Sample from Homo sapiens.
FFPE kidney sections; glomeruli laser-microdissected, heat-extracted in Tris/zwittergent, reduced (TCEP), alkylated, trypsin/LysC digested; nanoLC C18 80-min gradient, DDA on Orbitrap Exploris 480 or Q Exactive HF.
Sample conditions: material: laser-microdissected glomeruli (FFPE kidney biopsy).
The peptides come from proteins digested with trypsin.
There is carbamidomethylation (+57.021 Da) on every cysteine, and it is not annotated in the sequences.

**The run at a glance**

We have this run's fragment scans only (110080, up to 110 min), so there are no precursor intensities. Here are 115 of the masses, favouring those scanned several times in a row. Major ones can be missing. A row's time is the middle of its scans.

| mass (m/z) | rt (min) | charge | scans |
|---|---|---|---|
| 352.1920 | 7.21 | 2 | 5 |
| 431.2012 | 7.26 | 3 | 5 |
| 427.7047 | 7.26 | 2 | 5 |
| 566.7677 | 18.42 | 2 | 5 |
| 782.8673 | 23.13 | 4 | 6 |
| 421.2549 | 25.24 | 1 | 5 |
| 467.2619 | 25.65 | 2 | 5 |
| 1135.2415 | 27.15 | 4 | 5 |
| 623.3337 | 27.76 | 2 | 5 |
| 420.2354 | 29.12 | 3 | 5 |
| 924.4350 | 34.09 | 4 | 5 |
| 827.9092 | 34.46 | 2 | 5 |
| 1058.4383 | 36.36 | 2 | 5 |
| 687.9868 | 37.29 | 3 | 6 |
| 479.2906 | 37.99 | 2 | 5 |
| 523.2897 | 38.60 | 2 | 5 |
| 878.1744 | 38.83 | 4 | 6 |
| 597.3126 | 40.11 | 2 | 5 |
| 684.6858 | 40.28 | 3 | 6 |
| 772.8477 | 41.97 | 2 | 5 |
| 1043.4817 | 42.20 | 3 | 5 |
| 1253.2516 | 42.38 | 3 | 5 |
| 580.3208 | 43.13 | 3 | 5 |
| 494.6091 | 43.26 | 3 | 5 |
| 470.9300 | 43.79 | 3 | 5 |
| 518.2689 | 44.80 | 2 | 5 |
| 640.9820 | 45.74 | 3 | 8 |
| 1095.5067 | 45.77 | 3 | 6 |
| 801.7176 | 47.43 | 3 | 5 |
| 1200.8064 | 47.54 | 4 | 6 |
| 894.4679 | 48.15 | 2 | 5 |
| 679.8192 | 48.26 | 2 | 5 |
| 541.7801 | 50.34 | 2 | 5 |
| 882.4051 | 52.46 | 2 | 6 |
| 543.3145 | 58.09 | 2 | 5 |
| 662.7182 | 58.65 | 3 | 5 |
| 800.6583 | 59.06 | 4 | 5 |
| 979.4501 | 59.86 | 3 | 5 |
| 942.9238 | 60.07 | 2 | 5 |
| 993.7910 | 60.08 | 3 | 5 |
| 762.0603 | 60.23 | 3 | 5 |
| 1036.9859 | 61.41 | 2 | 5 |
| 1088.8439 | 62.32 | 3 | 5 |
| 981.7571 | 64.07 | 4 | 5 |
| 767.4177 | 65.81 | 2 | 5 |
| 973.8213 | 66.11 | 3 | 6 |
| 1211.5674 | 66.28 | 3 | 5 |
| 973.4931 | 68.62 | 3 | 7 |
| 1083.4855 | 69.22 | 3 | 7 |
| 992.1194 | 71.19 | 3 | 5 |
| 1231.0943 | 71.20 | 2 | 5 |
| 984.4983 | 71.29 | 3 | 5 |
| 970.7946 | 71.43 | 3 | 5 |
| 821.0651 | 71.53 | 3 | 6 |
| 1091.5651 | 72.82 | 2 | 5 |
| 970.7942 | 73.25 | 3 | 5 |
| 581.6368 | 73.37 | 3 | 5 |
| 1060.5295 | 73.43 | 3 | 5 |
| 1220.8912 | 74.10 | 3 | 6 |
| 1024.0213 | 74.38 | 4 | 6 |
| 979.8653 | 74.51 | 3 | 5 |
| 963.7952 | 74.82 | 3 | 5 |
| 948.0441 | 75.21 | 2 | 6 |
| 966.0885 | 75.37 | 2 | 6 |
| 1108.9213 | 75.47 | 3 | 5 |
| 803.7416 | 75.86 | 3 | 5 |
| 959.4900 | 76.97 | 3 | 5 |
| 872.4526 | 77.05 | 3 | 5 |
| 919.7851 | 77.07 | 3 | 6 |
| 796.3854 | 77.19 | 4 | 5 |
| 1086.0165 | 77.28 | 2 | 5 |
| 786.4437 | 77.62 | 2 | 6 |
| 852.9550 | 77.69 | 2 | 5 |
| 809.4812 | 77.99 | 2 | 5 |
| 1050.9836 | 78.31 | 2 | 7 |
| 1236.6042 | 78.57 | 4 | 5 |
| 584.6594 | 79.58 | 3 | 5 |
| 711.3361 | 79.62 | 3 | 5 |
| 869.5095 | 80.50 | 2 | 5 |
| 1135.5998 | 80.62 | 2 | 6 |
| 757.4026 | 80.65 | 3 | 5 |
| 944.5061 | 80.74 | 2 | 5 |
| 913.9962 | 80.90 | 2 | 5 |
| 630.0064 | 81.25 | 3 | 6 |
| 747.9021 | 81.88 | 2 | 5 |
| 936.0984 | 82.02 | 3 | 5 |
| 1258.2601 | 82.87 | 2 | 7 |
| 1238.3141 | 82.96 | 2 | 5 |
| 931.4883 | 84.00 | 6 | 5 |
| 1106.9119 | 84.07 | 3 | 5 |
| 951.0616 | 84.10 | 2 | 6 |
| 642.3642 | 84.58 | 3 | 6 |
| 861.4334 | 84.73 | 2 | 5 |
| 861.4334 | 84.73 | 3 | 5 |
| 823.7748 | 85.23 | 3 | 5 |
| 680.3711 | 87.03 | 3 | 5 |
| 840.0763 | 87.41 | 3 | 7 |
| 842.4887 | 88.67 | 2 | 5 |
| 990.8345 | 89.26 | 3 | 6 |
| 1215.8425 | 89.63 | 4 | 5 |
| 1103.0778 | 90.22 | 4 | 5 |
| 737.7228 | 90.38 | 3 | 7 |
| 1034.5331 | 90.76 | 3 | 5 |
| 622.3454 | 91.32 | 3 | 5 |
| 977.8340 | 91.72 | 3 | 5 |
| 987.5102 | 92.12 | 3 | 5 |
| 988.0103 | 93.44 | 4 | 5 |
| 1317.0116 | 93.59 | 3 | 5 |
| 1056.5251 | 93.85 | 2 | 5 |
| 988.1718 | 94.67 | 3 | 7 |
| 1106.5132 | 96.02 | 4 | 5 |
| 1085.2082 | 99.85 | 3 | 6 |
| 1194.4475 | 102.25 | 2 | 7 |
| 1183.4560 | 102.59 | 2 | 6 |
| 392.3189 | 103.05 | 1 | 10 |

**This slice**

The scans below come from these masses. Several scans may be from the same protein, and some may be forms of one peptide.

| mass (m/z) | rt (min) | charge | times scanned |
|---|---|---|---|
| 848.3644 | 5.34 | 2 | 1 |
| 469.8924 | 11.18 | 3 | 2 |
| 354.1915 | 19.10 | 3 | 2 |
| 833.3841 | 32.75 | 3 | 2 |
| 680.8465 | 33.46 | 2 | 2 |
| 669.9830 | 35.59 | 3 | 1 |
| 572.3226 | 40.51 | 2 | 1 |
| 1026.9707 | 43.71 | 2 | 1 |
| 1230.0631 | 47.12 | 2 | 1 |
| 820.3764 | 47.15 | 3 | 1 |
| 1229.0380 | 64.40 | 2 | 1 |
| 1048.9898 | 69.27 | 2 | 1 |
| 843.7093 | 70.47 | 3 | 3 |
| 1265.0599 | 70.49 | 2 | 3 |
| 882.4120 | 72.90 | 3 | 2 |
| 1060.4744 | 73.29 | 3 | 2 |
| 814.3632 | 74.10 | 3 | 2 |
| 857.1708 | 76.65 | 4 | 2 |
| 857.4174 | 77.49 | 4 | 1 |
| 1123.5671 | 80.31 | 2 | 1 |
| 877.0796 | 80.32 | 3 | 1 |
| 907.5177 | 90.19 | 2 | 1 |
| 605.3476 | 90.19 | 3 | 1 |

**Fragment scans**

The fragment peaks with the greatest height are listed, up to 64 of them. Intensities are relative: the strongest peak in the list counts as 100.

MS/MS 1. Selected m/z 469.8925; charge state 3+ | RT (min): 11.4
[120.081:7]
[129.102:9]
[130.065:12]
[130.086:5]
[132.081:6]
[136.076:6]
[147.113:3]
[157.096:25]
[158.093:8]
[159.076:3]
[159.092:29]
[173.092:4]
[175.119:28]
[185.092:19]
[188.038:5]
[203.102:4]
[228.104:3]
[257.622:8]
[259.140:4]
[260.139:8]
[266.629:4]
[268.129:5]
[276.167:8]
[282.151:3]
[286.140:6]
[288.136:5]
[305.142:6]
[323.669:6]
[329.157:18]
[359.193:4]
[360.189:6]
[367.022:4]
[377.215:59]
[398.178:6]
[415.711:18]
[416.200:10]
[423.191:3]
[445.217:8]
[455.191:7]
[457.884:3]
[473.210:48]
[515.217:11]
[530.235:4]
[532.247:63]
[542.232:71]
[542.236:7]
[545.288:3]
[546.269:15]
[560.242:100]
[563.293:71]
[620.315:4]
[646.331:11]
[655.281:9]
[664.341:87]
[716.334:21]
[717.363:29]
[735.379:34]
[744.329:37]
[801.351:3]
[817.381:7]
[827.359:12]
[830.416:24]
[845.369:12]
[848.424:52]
Possible peptides: {"RGDSGSP(ox)ATWTTR": "90%"}
Source protein: Collagen alpha-3(IV) chain (COL4A3, Q01955)
Fragment annotation:
157.096,int. P(ox)A-CO
158.093,y1-NH3
159.092,Imm-W
173.092,int. AT
175.119,y1
185.092,int. P(ox)A
203.102,int. TT
228.104,b5-H2O²⁺
259.140,y2-NH3
260.139,int. TW-CO
268.129,int. P(ox)AT-H2O
276.167,y2
282.151,y4²⁺
286.140,int. P(ox)AT
288.136,int. TW
323.669,y5-H2O²⁺
329.157,b3
360.189,y3-NH3
377.215,y3
398.178,b4-H2O
415.711,y7-H2O²⁺
416.200,y7-NH3²⁺
423.191,b9²⁺
445.217,a5
473.210,b5
532.247,a6
542.232,b6-H2O
545.288,y4-H2O
546.269,y4-NH3
560.242,b6
563.293,y4
646.331,y5-H2O
655.281,b7-H2O
664.341,y5
716.334,a8
717.363,y6-H2O
735.379,y6
744.329,b8
817.381,a9
827.359,b9-H2O
830.416,y7-H2O
845.369,b9
848.424,y7

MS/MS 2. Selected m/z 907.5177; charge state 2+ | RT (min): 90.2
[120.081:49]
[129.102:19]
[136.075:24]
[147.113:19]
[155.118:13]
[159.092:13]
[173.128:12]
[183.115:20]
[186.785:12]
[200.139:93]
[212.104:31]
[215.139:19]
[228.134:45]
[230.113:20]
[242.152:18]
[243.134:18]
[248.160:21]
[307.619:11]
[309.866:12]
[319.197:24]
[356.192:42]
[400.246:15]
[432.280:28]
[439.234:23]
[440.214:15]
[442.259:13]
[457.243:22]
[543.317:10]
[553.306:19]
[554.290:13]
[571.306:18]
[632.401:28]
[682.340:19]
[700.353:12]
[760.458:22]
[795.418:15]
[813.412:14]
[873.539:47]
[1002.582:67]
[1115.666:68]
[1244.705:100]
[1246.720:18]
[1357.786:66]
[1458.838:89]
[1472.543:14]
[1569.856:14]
Possible peptides: {"NLQTLEIELQSLLATK": "99%"}
Fragment annotation:
129.102,y1-H2O
147.113,y1
200.139,a2
212.104,int. QT-H2O
215.139,int. TL
228.134,b2
230.113,int. QT
242.152,int. LQ
243.134,int. LE
248.160,y2
319.197,y3
356.192,b3
432.280,y4
439.234,b4-H2O
440.214,b4-NH3
457.243,b4
632.401,y6
682.340,b6-NH3
760.458,y7
795.418,b7-NH3
873.539,y8
1002.582,y9
1115.666,y10
1244.705,y11
1357.786,y12
1458.838,y13

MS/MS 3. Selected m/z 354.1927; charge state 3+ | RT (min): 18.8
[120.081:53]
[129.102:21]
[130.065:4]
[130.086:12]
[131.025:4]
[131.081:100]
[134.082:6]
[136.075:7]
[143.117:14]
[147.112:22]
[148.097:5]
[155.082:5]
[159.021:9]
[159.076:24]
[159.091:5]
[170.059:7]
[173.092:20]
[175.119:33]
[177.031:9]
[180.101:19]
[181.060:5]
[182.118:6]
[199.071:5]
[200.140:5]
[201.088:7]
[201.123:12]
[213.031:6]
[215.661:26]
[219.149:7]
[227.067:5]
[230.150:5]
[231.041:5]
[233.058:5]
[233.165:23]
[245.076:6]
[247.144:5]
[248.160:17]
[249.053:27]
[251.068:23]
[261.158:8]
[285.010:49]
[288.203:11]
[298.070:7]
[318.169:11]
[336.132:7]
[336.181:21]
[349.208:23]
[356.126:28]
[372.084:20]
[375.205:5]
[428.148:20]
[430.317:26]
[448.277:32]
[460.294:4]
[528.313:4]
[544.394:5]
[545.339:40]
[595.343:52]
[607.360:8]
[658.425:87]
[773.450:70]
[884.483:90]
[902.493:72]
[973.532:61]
Possible peptides: {"SAEDLDK(me)LR": "90%"}
Source protein: Glutathione S-transferase A1 (GSTA1, P08263) (or a close relative)
Fragment annotation:
131.081,a2
159.076,b2
173.092,int. AE-CO
175.119,y1
201.088,int. AE
215.661,y3²⁺
227.067,int. ED-H2O
245.076,int. ED
288.203,y2
430.317,y3
528.313,y4-NH3
545.339,y4
658.425,y5
773.450,y6
884.483,y7-H2O
902.493,y7
973.532,y8

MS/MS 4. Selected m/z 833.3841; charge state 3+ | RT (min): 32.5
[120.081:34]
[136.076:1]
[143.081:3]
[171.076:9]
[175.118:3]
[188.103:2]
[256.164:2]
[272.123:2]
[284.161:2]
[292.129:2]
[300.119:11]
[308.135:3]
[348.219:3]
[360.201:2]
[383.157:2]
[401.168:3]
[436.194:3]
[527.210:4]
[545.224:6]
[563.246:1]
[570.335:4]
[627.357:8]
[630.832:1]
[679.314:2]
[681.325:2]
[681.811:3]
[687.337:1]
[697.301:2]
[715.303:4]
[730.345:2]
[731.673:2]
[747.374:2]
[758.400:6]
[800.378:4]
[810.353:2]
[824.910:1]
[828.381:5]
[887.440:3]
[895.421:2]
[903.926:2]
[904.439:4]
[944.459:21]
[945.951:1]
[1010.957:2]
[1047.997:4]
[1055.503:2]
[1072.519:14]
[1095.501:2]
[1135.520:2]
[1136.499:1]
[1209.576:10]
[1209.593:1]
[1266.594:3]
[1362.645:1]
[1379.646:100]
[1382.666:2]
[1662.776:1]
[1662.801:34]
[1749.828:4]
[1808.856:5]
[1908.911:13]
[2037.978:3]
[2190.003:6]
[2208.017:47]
Possible peptides: {"SGFP(ox)GETGSP(ox)GIP(ox)GHQGEMGPLGQR": "70%"}
Source protein: Collagen alpha-3(IV) chain (COL4A3, Q01955), if the peptide is right
Fragment annotation:
120.081,Imm-F
143.081,int. P(ox)G-CO
171.076,int. P(ox)G
175.118,y1
284.161,int. P(ox)GI
292.129,b3
300.119,int. P(ox)GE
308.135,int. P(ox)GH
360.201,y3
401.168,int. P(ox)GET
436.194,int. P(ox)GHQ
545.224,int. P(ox)GETGS
570.335,y5
627.357,y6
681.325,y13-H2O²⁺
681.811,y13-NH3²⁺
758.400,y7
887.440,y8
895.421,y18-NH3²⁺
903.926,y18²⁺
944.459,y9
945.951,y19-NH3²⁺
1055.503,y10-NH3
1072.519,y10
1095.501,y22-NH3²⁺
1209.576,y11
1266.594,y12
1379.646,y13
1662.801,y16
1749.828,y17
2190.003,y22-NH3

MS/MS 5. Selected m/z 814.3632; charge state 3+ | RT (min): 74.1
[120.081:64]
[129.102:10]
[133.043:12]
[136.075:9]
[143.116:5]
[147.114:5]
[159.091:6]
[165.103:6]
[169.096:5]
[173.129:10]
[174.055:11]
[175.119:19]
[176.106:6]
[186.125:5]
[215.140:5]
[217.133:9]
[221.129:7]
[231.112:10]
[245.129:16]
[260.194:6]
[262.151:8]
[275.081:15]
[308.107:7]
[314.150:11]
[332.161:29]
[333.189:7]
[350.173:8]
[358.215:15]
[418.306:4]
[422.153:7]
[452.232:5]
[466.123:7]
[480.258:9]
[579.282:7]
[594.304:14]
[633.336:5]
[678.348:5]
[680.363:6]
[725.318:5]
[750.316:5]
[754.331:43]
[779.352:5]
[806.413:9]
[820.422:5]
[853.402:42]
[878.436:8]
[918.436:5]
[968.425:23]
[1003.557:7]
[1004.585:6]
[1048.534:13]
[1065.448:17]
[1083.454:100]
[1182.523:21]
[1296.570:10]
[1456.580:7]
Possible peptides: {"FTTMPFLFCNVN(deam)DVCNFASR": "99%"}
Source protein: Collagen alpha-3(IV) chain (COL4A3, Q01955)
Fragment annotation:
120.081,Imm-F
133.043,Imm-C(cam)
175.119,y1
221.129,a2
231.112,b2-H2O
245.129,y2-NH3
262.151,y2
275.081,int. CN
308.107,int. FC
332.161,b3-H2O
333.189,y3
350.173,b3
358.215,int. PFL
422.153,int. FCN
480.258,y4
594.304,y5
754.331,y6
779.352,int. PFLFCN
853.402,y7
968.425,y8
1065.448,y9-H2O
1083.454,y9
1182.523,y10
1296.570,y11
1456.580,y12

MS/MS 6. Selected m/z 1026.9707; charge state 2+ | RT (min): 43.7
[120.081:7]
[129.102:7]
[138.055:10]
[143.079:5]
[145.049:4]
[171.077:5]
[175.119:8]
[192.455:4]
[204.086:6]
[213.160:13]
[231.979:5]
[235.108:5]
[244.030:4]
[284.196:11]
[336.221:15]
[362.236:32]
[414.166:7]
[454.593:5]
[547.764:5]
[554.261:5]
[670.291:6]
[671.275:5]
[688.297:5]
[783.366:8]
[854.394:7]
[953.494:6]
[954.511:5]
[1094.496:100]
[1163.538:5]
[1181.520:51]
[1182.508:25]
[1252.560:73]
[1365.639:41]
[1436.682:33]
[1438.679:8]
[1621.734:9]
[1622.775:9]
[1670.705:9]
Possible peptides: {"GSEGTGQALASPGSCLEEFR": "90%"}
Source protein: Collagen alpha-3(IV) chain (COL4A3, Q01955)
Fragment annotation:
120.081,Imm-F
175.119,y1
414.166,b5-H2O
670.291,b8-H2O
671.275,b8-NH3
688.297,b8
783.366,b9-H2O
854.394,b10-H2O
1094.496,y9
1163.538,y10-H2O
1181.520,y10
1252.560,y11
1365.639,y12
1436.682,y13
1621.734,y15

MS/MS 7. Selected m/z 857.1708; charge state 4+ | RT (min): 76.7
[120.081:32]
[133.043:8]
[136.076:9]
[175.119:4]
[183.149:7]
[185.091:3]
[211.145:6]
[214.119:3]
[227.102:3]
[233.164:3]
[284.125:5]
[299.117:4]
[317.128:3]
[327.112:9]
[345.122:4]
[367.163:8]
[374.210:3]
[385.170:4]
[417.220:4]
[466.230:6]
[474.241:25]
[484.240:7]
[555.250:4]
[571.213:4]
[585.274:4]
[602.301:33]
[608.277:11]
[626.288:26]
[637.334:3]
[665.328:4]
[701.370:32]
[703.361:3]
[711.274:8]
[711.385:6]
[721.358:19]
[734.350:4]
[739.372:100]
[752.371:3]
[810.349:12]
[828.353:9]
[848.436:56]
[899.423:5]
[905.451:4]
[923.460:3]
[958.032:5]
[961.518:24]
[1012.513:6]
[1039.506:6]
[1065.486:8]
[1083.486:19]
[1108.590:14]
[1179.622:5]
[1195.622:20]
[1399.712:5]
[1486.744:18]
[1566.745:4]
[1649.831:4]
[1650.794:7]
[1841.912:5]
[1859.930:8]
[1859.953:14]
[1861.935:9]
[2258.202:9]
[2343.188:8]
Possible peptides: {"HSQTTAIPSCPEGTVPLYSGFSFLFVQGNQR": "99%"}
Source protein: Collagen alpha-3(IV) chain (COL4A3, Q01955)
Fragment annotation:
120.081,Imm-F
133.043,Imm-C(cam)
136.076,Imm-Y
175.119,y1
183.149,int. IP-CO
185.091,int. PS
211.145,int. IP
227.102,int. PE
284.125,int. PEG
327.112,int. PSC-H2O
345.122,int. PSC
374.210,int. PLY
385.170,int. PEGT
417.220,y3
474.241,y4
484.240,int. PEGTV
555.250,b5
585.274,y5-NH3
602.301,y5
608.277,b6-H2O
626.288,b6
665.328,int. PLYSGF
701.370,y6
721.358,b7-H2O
739.372,b7
848.436,y7
905.451,b9-H2O
923.460,b9
961.518,y8
1065.486,b10-H2O
1083.486,b10
1108.590,y9
1195.622,y10
1399.712,y12
1486.744,y13
1841.912,y16-H2O
1859.953,y16
2343.188,y21

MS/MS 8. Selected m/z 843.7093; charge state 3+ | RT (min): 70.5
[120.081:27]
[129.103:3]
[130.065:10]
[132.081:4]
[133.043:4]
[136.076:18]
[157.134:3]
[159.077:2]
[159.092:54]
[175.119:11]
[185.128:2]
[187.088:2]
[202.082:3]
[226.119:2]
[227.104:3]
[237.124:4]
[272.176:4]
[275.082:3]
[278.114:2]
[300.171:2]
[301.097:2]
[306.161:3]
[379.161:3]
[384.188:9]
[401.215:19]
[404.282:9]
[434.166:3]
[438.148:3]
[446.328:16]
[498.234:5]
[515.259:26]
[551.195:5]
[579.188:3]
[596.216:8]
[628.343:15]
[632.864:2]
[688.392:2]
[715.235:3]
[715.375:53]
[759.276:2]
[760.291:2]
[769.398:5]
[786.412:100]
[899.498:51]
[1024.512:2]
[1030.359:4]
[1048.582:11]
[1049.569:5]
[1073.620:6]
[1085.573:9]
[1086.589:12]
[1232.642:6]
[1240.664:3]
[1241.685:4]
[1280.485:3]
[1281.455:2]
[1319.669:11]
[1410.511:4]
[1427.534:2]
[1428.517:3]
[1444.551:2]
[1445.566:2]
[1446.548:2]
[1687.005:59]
Possible peptides: {"GTCNYYSNSYSFWLASLNPER": "99%"}
Source protein: Collagen alpha-3(IV) chain (COL4A3, Q01955)
Fragment annotation:
120.081,Imm-F
133.043,Imm-C(cam)
136.076,Imm-Y
157.134,int. LA-CO
159.077,b2
159.092,Imm-W
175.119,y1
185.128,int. LA
202.082,int. SN
227.104,int. PE
272.176,int. WL-CO
275.082,int. CN
278.114,int. NY
300.171,int. WL
301.097,b3-H2O
306.161,y5-NH3²⁺
384.188,y3-NH3
401.215,y3
438.148,int. CNY
498.234,y4-NH3
515.259,y4
579.188,b5-NH3
596.216,b5
628.343,y5
715.375,y6
759.276,b6
786.412,y7
899.498,y8
1030.359,b9-NH3
1085.573,y9
1232.642,y10
1319.669,y11
1427.534,b12-NH3
1444.551,b12
1445.566,b12+i

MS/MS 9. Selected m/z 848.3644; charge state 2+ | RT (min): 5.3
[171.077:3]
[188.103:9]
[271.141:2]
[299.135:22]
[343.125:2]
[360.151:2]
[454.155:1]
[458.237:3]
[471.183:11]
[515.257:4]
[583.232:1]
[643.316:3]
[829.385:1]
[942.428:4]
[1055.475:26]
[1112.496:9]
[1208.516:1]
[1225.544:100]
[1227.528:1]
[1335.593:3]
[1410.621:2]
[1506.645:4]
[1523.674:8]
Possible peptides: {"GDP(ox)GQP(ox)GP(ox)P(ox)GEQGP(ox)P(ox)GR": "75%"}
Source protein: Collagen alpha-3(IV) chain (COL4A3, Q01955), if the peptide is right
Fragment annotation:
171.077,int. P(ox)G
299.135,int. P(ox)GQ
343.125,b4
454.155,b5-NH3
458.237,y4
471.183,b5
515.257,y5
583.232,int. P(ox)GP(ox)P(ox)GE
643.316,y6
829.385,y8
942.428,y9
1055.475,y10
1112.496,y11
1208.516,y12-NH3
1225.544,y12
1335.593,y13-H2O
1410.621,y14
1506.645,y15-NH3
1523.674,y15

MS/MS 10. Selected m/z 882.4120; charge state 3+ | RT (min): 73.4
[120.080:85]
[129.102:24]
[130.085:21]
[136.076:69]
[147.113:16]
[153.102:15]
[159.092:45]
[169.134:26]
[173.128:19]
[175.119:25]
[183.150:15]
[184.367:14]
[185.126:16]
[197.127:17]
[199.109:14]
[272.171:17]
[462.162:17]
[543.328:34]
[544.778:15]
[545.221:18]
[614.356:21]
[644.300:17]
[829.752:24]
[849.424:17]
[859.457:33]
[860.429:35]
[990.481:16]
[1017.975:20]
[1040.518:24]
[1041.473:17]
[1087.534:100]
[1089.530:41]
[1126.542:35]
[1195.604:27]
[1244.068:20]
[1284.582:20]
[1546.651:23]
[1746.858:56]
Possible peptides: {"NDYSYWLSTPALM(ox)PMNMAPITGR": "90%"}
Source protein: Collagen alpha-3(IV) chain (COL4A3, Q01955)
Fragment annotation:
136.076,Imm-Y
159.092,Imm-W
175.119,y1
272.171,y5²⁺
462.162,b4-H2O
543.328,y5
545.221,int. PMNMA
614.356,y6
859.457,y8
990.481,y9
1087.534,y10

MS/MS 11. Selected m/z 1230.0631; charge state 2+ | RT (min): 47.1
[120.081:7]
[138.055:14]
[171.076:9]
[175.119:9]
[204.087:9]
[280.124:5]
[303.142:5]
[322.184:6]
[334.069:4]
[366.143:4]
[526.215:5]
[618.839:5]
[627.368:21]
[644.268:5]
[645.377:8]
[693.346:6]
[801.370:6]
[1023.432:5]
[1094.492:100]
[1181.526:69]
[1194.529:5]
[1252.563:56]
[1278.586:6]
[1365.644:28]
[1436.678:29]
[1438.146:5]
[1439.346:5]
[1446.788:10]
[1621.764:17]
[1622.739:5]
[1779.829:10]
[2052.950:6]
Relative to scan 6, the neutral mass is about 406.18 Da heavier. The peaks in common include that scan's y1, y10, y11, y13 and y15. Shifted by that mass: scan 6's b8 to 1094.492 (b12 here).
Possible peptides: {"FTSAGSEGTGQALASPGSCLEEFR": "90%"}
Source protein: Collagen alpha-3(IV) chain (COL4A3, Q01955)
Fragment annotation:
120.081,Imm-F
175.119,y1
322.184,y2
644.268,int. PGSCLE
693.346,y5
1023.432,b11
1094.492,b12
1181.526,y10
1252.563,y11
1278.586,b14
1365.644,b15
1436.678,y13
1621.764,y15
1779.829,y17
2052.950,y20

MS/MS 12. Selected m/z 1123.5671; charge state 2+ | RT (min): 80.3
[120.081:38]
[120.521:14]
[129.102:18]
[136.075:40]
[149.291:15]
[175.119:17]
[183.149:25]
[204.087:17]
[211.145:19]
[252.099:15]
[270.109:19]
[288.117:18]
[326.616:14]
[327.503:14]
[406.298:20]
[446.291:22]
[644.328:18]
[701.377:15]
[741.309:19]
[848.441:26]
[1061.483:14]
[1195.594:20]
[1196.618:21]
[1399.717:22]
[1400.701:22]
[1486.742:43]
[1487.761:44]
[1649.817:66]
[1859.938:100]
Relative to scan 7, this peptide measures about 1179.53 Da lighter. The peaks in common include that scan's y1, y6, y7, y12, y13 and y16.
Possible peptides: {"EGTVPLYSGFSFLFVQGNQR": "90%"}
Source protein: Collagen alpha-3(IV) chain (COL4A3, Q01955)
Fragment annotation:
120.081,Imm-F
136.075,Imm-Y
175.119,y1
183.149,int. PL-CO
211.145,int. PL
270.109,b3-H2O
288.117,b3
701.377,y6
848.441,y7
1399.717,y12
1486.742,y13
1649.817,y14
1859.938,y16

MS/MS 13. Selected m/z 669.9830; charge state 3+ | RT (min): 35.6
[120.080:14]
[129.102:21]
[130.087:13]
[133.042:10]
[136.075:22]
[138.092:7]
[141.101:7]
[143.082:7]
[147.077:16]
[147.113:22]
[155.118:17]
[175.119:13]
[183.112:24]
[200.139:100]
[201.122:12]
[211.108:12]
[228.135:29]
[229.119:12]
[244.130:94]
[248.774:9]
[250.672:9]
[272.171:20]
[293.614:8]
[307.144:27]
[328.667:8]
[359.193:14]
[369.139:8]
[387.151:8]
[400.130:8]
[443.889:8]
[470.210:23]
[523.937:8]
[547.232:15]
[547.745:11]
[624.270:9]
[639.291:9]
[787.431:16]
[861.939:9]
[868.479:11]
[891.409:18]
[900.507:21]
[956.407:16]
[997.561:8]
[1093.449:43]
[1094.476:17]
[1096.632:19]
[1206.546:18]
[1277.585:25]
Possible peptides: {"NLDSTTVAIHDEEIYCK": "99%"}
Source protein: Cysteine and glycine-rich protein 2 (CSRP2, Q16527)
Fragment annotation:
129.102,y1-H2O
130.087,y1-NH3
133.042,Imm-C(cam)
136.075,Imm-Y
147.113,y1
183.112,int. TV-H2O
200.139,a2
201.122,int. TV
211.108,b2-NH3
228.135,b2
229.119,int. LD
307.144,y2
470.210,y3
547.232,y8²⁺
639.291,y10²⁺
956.407,y7
1093.449,y8
1206.546,y9
1277.585,y10

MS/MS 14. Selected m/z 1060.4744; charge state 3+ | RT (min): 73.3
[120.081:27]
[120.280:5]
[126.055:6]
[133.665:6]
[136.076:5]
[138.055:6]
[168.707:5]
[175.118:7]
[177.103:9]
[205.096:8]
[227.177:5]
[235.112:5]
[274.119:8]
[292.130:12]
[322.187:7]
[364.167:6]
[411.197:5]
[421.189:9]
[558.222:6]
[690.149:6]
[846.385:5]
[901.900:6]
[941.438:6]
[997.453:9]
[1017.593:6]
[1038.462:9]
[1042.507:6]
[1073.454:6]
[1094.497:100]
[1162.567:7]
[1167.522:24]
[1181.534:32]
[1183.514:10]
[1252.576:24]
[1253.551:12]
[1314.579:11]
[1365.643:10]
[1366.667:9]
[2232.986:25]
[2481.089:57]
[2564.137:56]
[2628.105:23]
Possible peptides: {"GFSFIM(ox)FTSAGSEGTGQALASPGSCLEEFR with a sodium ion in place of a proton (+21.982 Da) (unlocalised)": "40%"}
Source protein: Collagen alpha-3(IV) chain (COL4A3, Q01955), if the peptide is right
Fragment annotation:
120.081,Imm-F
175.118,y1
177.103,a2
205.096,b2
274.119,b3-H2O
292.130,b3
322.187,y2
421.189,b4-H2O
846.385,b7
997.453,y8
1094.497,y9
1167.522,y23²⁺
1181.534,y10
1252.576,y11
1314.579,y25²⁺
1365.643,y12
2232.986,y22
2481.089,y24
2564.137,y25-CH4SO
2628.105,y25

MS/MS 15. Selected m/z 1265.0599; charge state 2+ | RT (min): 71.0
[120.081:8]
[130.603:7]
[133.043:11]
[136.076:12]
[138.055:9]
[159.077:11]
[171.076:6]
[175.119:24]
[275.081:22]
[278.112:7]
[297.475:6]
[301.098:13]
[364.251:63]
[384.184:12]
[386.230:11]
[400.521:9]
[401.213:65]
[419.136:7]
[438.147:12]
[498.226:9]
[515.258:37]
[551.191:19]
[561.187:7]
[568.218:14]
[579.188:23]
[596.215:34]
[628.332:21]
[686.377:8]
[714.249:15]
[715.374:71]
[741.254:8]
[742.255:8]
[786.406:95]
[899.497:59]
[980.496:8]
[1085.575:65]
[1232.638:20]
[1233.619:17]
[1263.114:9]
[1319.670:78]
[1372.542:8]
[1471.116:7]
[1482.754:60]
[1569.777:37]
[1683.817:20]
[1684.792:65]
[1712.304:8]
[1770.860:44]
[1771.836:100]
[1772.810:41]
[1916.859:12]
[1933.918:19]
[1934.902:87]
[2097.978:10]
Same neutral mass as scan 8, at another charge. Recurring here: that scan's y4, y5, y6, y7, y8, y9, y10 and y11.
Possible peptides: {"GTCNYYSNSYSFWLASLNPER": "99%"}
Source protein: Collagen alpha-3(IV) chain (COL4A3, Q01955)
Fragment annotation:
120.081,Imm-F
133.043,Imm-C(cam)
136.076,Imm-Y
159.077,b2
175.119,y1
275.081,int. CN
278.112,int. NY
301.098,b3-H2O
384.184,y3-NH3
401.213,y3
438.147,int. CNY
498.226,y4-NH3
515.258,y4
568.218,a5
579.188,b5-NH3
596.215,b5
628.332,y5
715.374,y6
741.254,b6-H2O
742.255,b6-NH3
786.406,y7
899.497,y8
1085.575,y9
1232.638,y10
1319.670,y11
1482.754,y12
1569.777,y13
1683.817,y14
1770.860,y15
1916.859,y16-NH3
1933.918,y16

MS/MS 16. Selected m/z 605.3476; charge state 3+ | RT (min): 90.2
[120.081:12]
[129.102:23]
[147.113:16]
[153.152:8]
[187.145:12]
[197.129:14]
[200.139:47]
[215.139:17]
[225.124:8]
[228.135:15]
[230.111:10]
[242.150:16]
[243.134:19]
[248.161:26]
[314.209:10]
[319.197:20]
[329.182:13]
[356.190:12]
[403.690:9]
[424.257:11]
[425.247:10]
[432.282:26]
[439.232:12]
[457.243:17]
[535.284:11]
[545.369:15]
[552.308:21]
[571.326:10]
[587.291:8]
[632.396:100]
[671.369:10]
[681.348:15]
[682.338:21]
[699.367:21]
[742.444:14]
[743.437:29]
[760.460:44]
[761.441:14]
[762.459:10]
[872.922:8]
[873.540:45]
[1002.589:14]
Same neutral mass as scan 2, in a different charge state and at about the same time. Recurring here: that scan's y1, y2, y3, y4, y6, y7, y8 and y9.
Possible peptides: {"NLQTLEIELQSLLATK": "99%"}
Fragment annotation:
129.102,y1-H2O
147.113,y1
187.145,int. TL-CO
197.129,int. TL-H2O
200.139,a2
215.139,int. TL
225.124,int. LE-H2O
228.135,b2
242.150,int. LQ
243.134,int. LE
248.161,y2
314.209,int. SLL
319.197,y3
329.182,int. LQS
356.190,b3
432.282,y4
439.232,b4-H2O
457.243,b4
545.369,y5
552.308,b5-H2O
632.396,y6
671.369,a6
681.348,b6-H2O
682.338,b6-NH3
699.367,b6
742.444,y7-H2O
743.437,y7-NH3
760.460,y7
873.540,y8
1002.589,y9

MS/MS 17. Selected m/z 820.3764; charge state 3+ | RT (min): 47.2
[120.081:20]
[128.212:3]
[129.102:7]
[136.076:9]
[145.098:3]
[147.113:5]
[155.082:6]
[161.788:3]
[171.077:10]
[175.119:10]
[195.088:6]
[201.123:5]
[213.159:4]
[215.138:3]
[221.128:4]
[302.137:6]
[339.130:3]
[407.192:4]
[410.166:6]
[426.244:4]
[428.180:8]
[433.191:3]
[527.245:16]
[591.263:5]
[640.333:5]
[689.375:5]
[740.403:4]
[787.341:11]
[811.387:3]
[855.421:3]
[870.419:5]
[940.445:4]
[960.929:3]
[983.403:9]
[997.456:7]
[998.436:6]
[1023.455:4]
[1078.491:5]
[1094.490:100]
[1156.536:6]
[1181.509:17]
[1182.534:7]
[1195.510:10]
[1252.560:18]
Same neutral mass as scan 11, in a different charge state and at about the same time. Shared peaks include scan 11's b11, b12, y1, y10 and y11.
Possible peptides: {"FTSAGSEGTGQALASPGSCLEEFR": "90%"}
Source protein: Collagen alpha-3(IV) chain (COL4A3, Q01955)
Fragment annotation:
120.081,Imm-F
155.082,int. PG
175.119,y1
221.128,a2
407.192,b4
591.263,y10²⁺
811.387,y15²⁺
997.456,y8
1023.455,b11
1094.490,b12
1156.536,y23²⁺
1181.509,y10
1252.560,y11

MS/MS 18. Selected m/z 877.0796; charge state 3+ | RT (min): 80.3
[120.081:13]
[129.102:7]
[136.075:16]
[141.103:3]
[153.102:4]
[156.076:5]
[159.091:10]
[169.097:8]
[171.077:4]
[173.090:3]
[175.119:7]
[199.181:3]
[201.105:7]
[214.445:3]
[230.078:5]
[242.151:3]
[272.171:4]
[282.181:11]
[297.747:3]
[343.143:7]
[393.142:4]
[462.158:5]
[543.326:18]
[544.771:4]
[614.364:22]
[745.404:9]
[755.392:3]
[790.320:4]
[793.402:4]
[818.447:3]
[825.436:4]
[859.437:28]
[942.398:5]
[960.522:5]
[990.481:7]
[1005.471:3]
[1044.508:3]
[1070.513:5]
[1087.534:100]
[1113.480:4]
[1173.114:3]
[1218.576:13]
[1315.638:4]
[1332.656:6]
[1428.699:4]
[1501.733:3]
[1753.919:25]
Relative to scan 10, this peptide measures about 16.00 Da lighter. Shared peaks include scan 10's y1, y5, y5²⁺, y6, y8, y9 and y10.
Possible peptides: {"NDYSYWLSTPALMPMNMAPITGR": "99%"}
Source protein: Collagen alpha-3(IV) chain (COL4A3, Q01955)
Fragment annotation:
136.075,Imm-Y
141.103,int. PA-CO
159.091,Imm-W
169.097,int. PA
175.119,y1
230.078,b2
272.171,y5²⁺
282.181,int. PAL
343.143,int. PMN
393.142,b3
462.158,b4-H2O
543.326,y5
614.364,y6
745.404,y7
859.437,y8
942.398,b7
990.481,y9
1070.513,y10-NH3
1087.534,y10
1218.576,y11

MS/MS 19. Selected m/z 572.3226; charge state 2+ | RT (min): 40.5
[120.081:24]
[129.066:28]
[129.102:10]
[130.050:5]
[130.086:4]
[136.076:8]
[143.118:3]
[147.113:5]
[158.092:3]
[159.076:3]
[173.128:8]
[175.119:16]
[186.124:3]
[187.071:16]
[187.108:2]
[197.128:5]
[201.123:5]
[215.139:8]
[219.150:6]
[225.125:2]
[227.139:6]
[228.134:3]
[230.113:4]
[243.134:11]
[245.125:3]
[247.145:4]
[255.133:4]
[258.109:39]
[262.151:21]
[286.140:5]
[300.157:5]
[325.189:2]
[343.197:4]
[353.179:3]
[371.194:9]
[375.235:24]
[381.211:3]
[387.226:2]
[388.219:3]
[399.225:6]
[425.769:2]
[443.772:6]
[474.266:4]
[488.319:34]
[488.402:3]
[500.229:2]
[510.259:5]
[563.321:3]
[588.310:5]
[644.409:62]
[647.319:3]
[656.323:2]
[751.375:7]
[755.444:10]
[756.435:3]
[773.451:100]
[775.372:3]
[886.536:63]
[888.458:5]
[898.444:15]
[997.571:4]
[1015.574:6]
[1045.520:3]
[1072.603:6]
Possible peptides: {"AGELEK(fo)IISR": "90%"}
Source protein: Collagen alpha-3(IV) chain (COL4A3, Q01955)
Fragment annotation:
129.066,b2
158.092,y1-NH3
159.076,int. GE-CO
173.128,int. IS-CO
175.119,y1
187.071,int. GE
201.123,int. IS
215.139,int. EL-CO
225.125,int. EL-H2O
230.113,a3
243.134,int. EL
245.125,y2-NH3
258.109,b3
262.151,y2
286.140,int. EK(fo)
300.157,int. GEL
343.197,a4
353.179,b4-H2O
371.194,b4
375.235,y3
381.211,int. LEK(fo)-H2O
387.226,y6²⁺
399.225,int. LEK(fo)
443.772,y7²⁺
488.319,y4
500.229,b5
563.321,p-H2O²⁺
644.409,y5
656.323,b6
755.444,y6-H2O
756.435,y6-NH3
773.451,y6
886.536,y7
997.571,y8-H2O
1015.574,y8
1072.603,y9

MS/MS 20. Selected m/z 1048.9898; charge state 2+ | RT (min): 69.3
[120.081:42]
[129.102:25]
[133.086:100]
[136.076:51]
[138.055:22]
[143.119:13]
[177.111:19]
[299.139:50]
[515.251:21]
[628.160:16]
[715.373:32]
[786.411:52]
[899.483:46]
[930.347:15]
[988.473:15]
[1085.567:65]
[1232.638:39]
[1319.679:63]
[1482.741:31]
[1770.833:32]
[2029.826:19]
Compared with scan 15, this peptide measures about 432.14 Da lighter. The peaks in common include that scan's y6, y7, y8, y9, y10, y11, y12 and y15.
Possible peptides: {"YYSNSYSFWLASLNPER": "99%"}
Source protein: Collagen alpha-3(IV) chain (COL4A3, Q01955)
Fragment annotation:
120.081,Imm-F
136.076,Imm-Y
299.139,a2
515.251,y4
715.373,y6
786.411,y7
899.483,y8
1085.567,y9
1232.638,y10
1319.679,y11
1482.741,y12
1770.833,y15

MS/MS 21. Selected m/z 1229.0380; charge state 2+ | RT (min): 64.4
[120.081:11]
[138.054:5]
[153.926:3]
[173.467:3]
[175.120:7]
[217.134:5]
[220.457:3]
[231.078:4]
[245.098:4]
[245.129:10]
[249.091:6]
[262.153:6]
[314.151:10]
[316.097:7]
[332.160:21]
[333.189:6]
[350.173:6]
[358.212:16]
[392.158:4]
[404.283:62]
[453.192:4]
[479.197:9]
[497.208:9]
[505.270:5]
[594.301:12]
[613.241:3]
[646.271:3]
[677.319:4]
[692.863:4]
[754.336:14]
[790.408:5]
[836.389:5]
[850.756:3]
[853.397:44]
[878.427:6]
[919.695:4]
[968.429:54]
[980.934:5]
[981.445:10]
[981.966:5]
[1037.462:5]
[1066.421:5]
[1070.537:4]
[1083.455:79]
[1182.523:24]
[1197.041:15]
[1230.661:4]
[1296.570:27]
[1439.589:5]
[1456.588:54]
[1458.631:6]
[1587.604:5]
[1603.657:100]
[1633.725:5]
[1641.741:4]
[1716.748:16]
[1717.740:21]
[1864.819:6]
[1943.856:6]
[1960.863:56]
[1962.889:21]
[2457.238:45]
Compared with scan 5, the neutral mass is about 15.99 Da heavier. Shared peaks include scan 5's y5, y6, y7, y8, y9, y10, y11 and y12.
Possible peptides: {"FTTM(ox)PFLFCNVN(deam)DVCNFASR": "99%"}
Source protein: Collagen alpha-3(IV) chain (COL4A3, Q01955)
Fragment annotation:
120.081,Imm-F
175.120,y1
231.078,int. TM(ox)-H2O
245.098,int. M(ox)P
245.129,y2-NH3
249.091,int. TM(ox)
262.153,y2
332.160,b3-H2O
333.189,y3
350.173,b3
358.212,int. PFL
479.197,b4-H2O
497.208,b4
594.301,y5
754.336,y6
836.389,b7-H2O
853.397,y7
968.429,y8
980.934,y16²⁺
1066.421,y9-NH3
1083.455,y9
1182.523,y10
1197.041,p-CH4SO²⁺
1296.570,y11
1439.589,y12-NH3
1456.588,y12
1603.657,y13
1716.748,y14
1717.740,y14+i
1943.856,y16-NH3
1960.863,y16

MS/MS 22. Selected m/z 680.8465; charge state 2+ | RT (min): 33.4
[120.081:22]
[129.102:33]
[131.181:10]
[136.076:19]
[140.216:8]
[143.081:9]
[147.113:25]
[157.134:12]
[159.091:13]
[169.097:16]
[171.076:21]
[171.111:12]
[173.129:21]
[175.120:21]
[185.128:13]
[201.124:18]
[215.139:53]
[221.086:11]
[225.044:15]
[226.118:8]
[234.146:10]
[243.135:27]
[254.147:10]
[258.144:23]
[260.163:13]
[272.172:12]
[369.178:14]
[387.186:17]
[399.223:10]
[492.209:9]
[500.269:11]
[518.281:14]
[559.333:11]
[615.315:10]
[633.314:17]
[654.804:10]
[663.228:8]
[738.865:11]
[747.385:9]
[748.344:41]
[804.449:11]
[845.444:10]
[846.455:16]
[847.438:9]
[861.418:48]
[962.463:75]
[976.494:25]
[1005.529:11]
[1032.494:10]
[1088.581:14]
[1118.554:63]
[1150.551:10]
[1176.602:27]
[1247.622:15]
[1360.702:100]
Possible peptides: {"LEK(fo)TIDDLEEK": "90%"}
Source protein: Tropomyosin alpha-4 chain (TPM4, P67936)
Fragment annotation:
129.102,y1-H2O
147.113,y1
215.139,a2
243.135,b2
258.144,y2-H2O
387.186,y3-H2O
399.223,b3
500.269,b4
518.281,y4
633.314,y5
748.344,y6
861.418,y7
962.463,y8
1118.554,y9
1247.622,y10

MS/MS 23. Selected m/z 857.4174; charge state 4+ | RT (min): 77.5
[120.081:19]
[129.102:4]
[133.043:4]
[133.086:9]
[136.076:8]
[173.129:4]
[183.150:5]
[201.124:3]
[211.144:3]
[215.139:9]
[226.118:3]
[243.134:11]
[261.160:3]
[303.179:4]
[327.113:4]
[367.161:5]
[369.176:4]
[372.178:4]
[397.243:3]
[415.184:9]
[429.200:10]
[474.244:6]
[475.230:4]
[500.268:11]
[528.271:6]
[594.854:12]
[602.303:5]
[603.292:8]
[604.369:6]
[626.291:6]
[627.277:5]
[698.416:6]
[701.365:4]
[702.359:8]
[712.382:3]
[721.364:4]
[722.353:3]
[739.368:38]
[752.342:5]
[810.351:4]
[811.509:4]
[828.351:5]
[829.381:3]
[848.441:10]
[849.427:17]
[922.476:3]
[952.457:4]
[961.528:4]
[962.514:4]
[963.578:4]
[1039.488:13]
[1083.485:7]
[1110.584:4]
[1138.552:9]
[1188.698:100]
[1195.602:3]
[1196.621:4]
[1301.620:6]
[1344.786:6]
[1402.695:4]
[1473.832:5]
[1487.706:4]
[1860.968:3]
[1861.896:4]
Possible peptides: {"HSQTTAIPSCPEGTVPLYSGFSFLFVQ(deam)GNQR": "45%", "HSQTTAIPSCPEGTVPLYSGFSFLFVQGN(deam)QR": "40%"}
These differ only in where the modification sits.
Source protein: Collagen alpha-3(IV) chain (COL4A3, Q01955)
Fragment annotation for the first candidate:
120.081,Imm-F
133.043,Imm-C(cam)
136.076,Imm-Y
303.179,y2
474.244,y4
603.292,y5
626.291,b6
702.359,y6
721.364,b7-H2O
722.353,b7-NH3
739.368,b7
849.427,y7
962.514,y8
1083.485,b10
1196.621,y10
1487.706,y13

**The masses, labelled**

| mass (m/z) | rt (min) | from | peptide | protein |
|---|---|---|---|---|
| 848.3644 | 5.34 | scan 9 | GDP(ox)GQP(ox)GP(ox)P(ox)GEQGP(ox)P(ox)GR (uncertain) | COL4A3, if the peptide is right |
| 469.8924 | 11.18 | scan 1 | RGDSGSP(ox)ATWTTR | COL4A3 |
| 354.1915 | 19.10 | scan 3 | SAEDLDK(me)LR | GSTA1 (or a close relative) |
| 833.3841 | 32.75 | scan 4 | SGFP(ox)GETGSP(ox)GIP(ox)GHQGEMGPLGQR (uncertain) | COL4A3, if the peptide is right |
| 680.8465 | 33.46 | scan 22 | LEK(fo)TIDDLEEK | TPM4 |
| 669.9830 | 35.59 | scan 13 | NLDSTTVAIHDEEIYCK | CSRP2 |
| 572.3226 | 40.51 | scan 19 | AGELEK(fo)IISR | COL4A3 |
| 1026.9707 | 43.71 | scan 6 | GSEGTGQALASPGSCLEEFR | COL4A3 |
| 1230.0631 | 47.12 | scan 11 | FTSAGSEGTGQALASPGSCLEEFR | COL4A3 |
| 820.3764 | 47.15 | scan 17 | FTSAGSEGTGQALASPGSCLEEFR | COL4A3 |
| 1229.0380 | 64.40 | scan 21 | FTTM(ox)PFLFCNVN(deam)DVCNFASR | COL4A3 |
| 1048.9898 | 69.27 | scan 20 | YYSNSYSFWLASLNPER | COL4A3 |
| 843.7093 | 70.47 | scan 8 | GTCNYYSNSYSFWLASLNPER | COL4A3 |
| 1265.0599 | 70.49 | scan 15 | GTCNYYSNSYSFWLASLNPER | COL4A3 |
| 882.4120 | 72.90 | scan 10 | NDYSYWLSTPALM(ox)PMNMAPITGR | COL4A3 |
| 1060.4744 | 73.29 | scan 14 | GFSFIM(ox)FTSAGSEGTGQALASPGSCLEEFR and a sodium ion in place of a proton (+21.982 Da), position not fixed by the fragments (only a guess) | COL4A3, if the peptide is right |
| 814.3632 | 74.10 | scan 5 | FTTMPFLFCNVN(deam)DVCNFASR | COL4A3 |
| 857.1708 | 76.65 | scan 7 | HSQTTAIPSCPEGTVPLYSGFSFLFVQGNQR | COL4A3 |
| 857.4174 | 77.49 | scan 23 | HSQTTAIPSCPEGTVPLYSGFSFLFVQ(deam)GNQR (site uncertain) | COL4A3 |
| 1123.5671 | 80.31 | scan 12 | EGTVPLYSGFSFLFVQGNQR | COL4A3 |
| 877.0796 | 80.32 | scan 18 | NDYSYWLSTPALMPMNMAPITGR | COL4A3 |
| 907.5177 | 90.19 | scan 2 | NLQTLEIELQSLLATK | - |
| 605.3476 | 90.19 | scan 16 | NLQTLEIELQSLLATK | - |

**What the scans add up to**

- Scans 1, 5, 6, 7, 8, 10, 11, 12, 15, 17, 18, 19, 20, 21 and 23: 10 peptides of Collagen alpha-3(IV) chain (COL4A3, Q01955). These scans cover residues 1432-1444, 1451-1481, 1497-1539, 1586-1609, 1620-1640 and 1652-1661 of its 1670 residues. Scans 4, 9 and 14 may belong here too.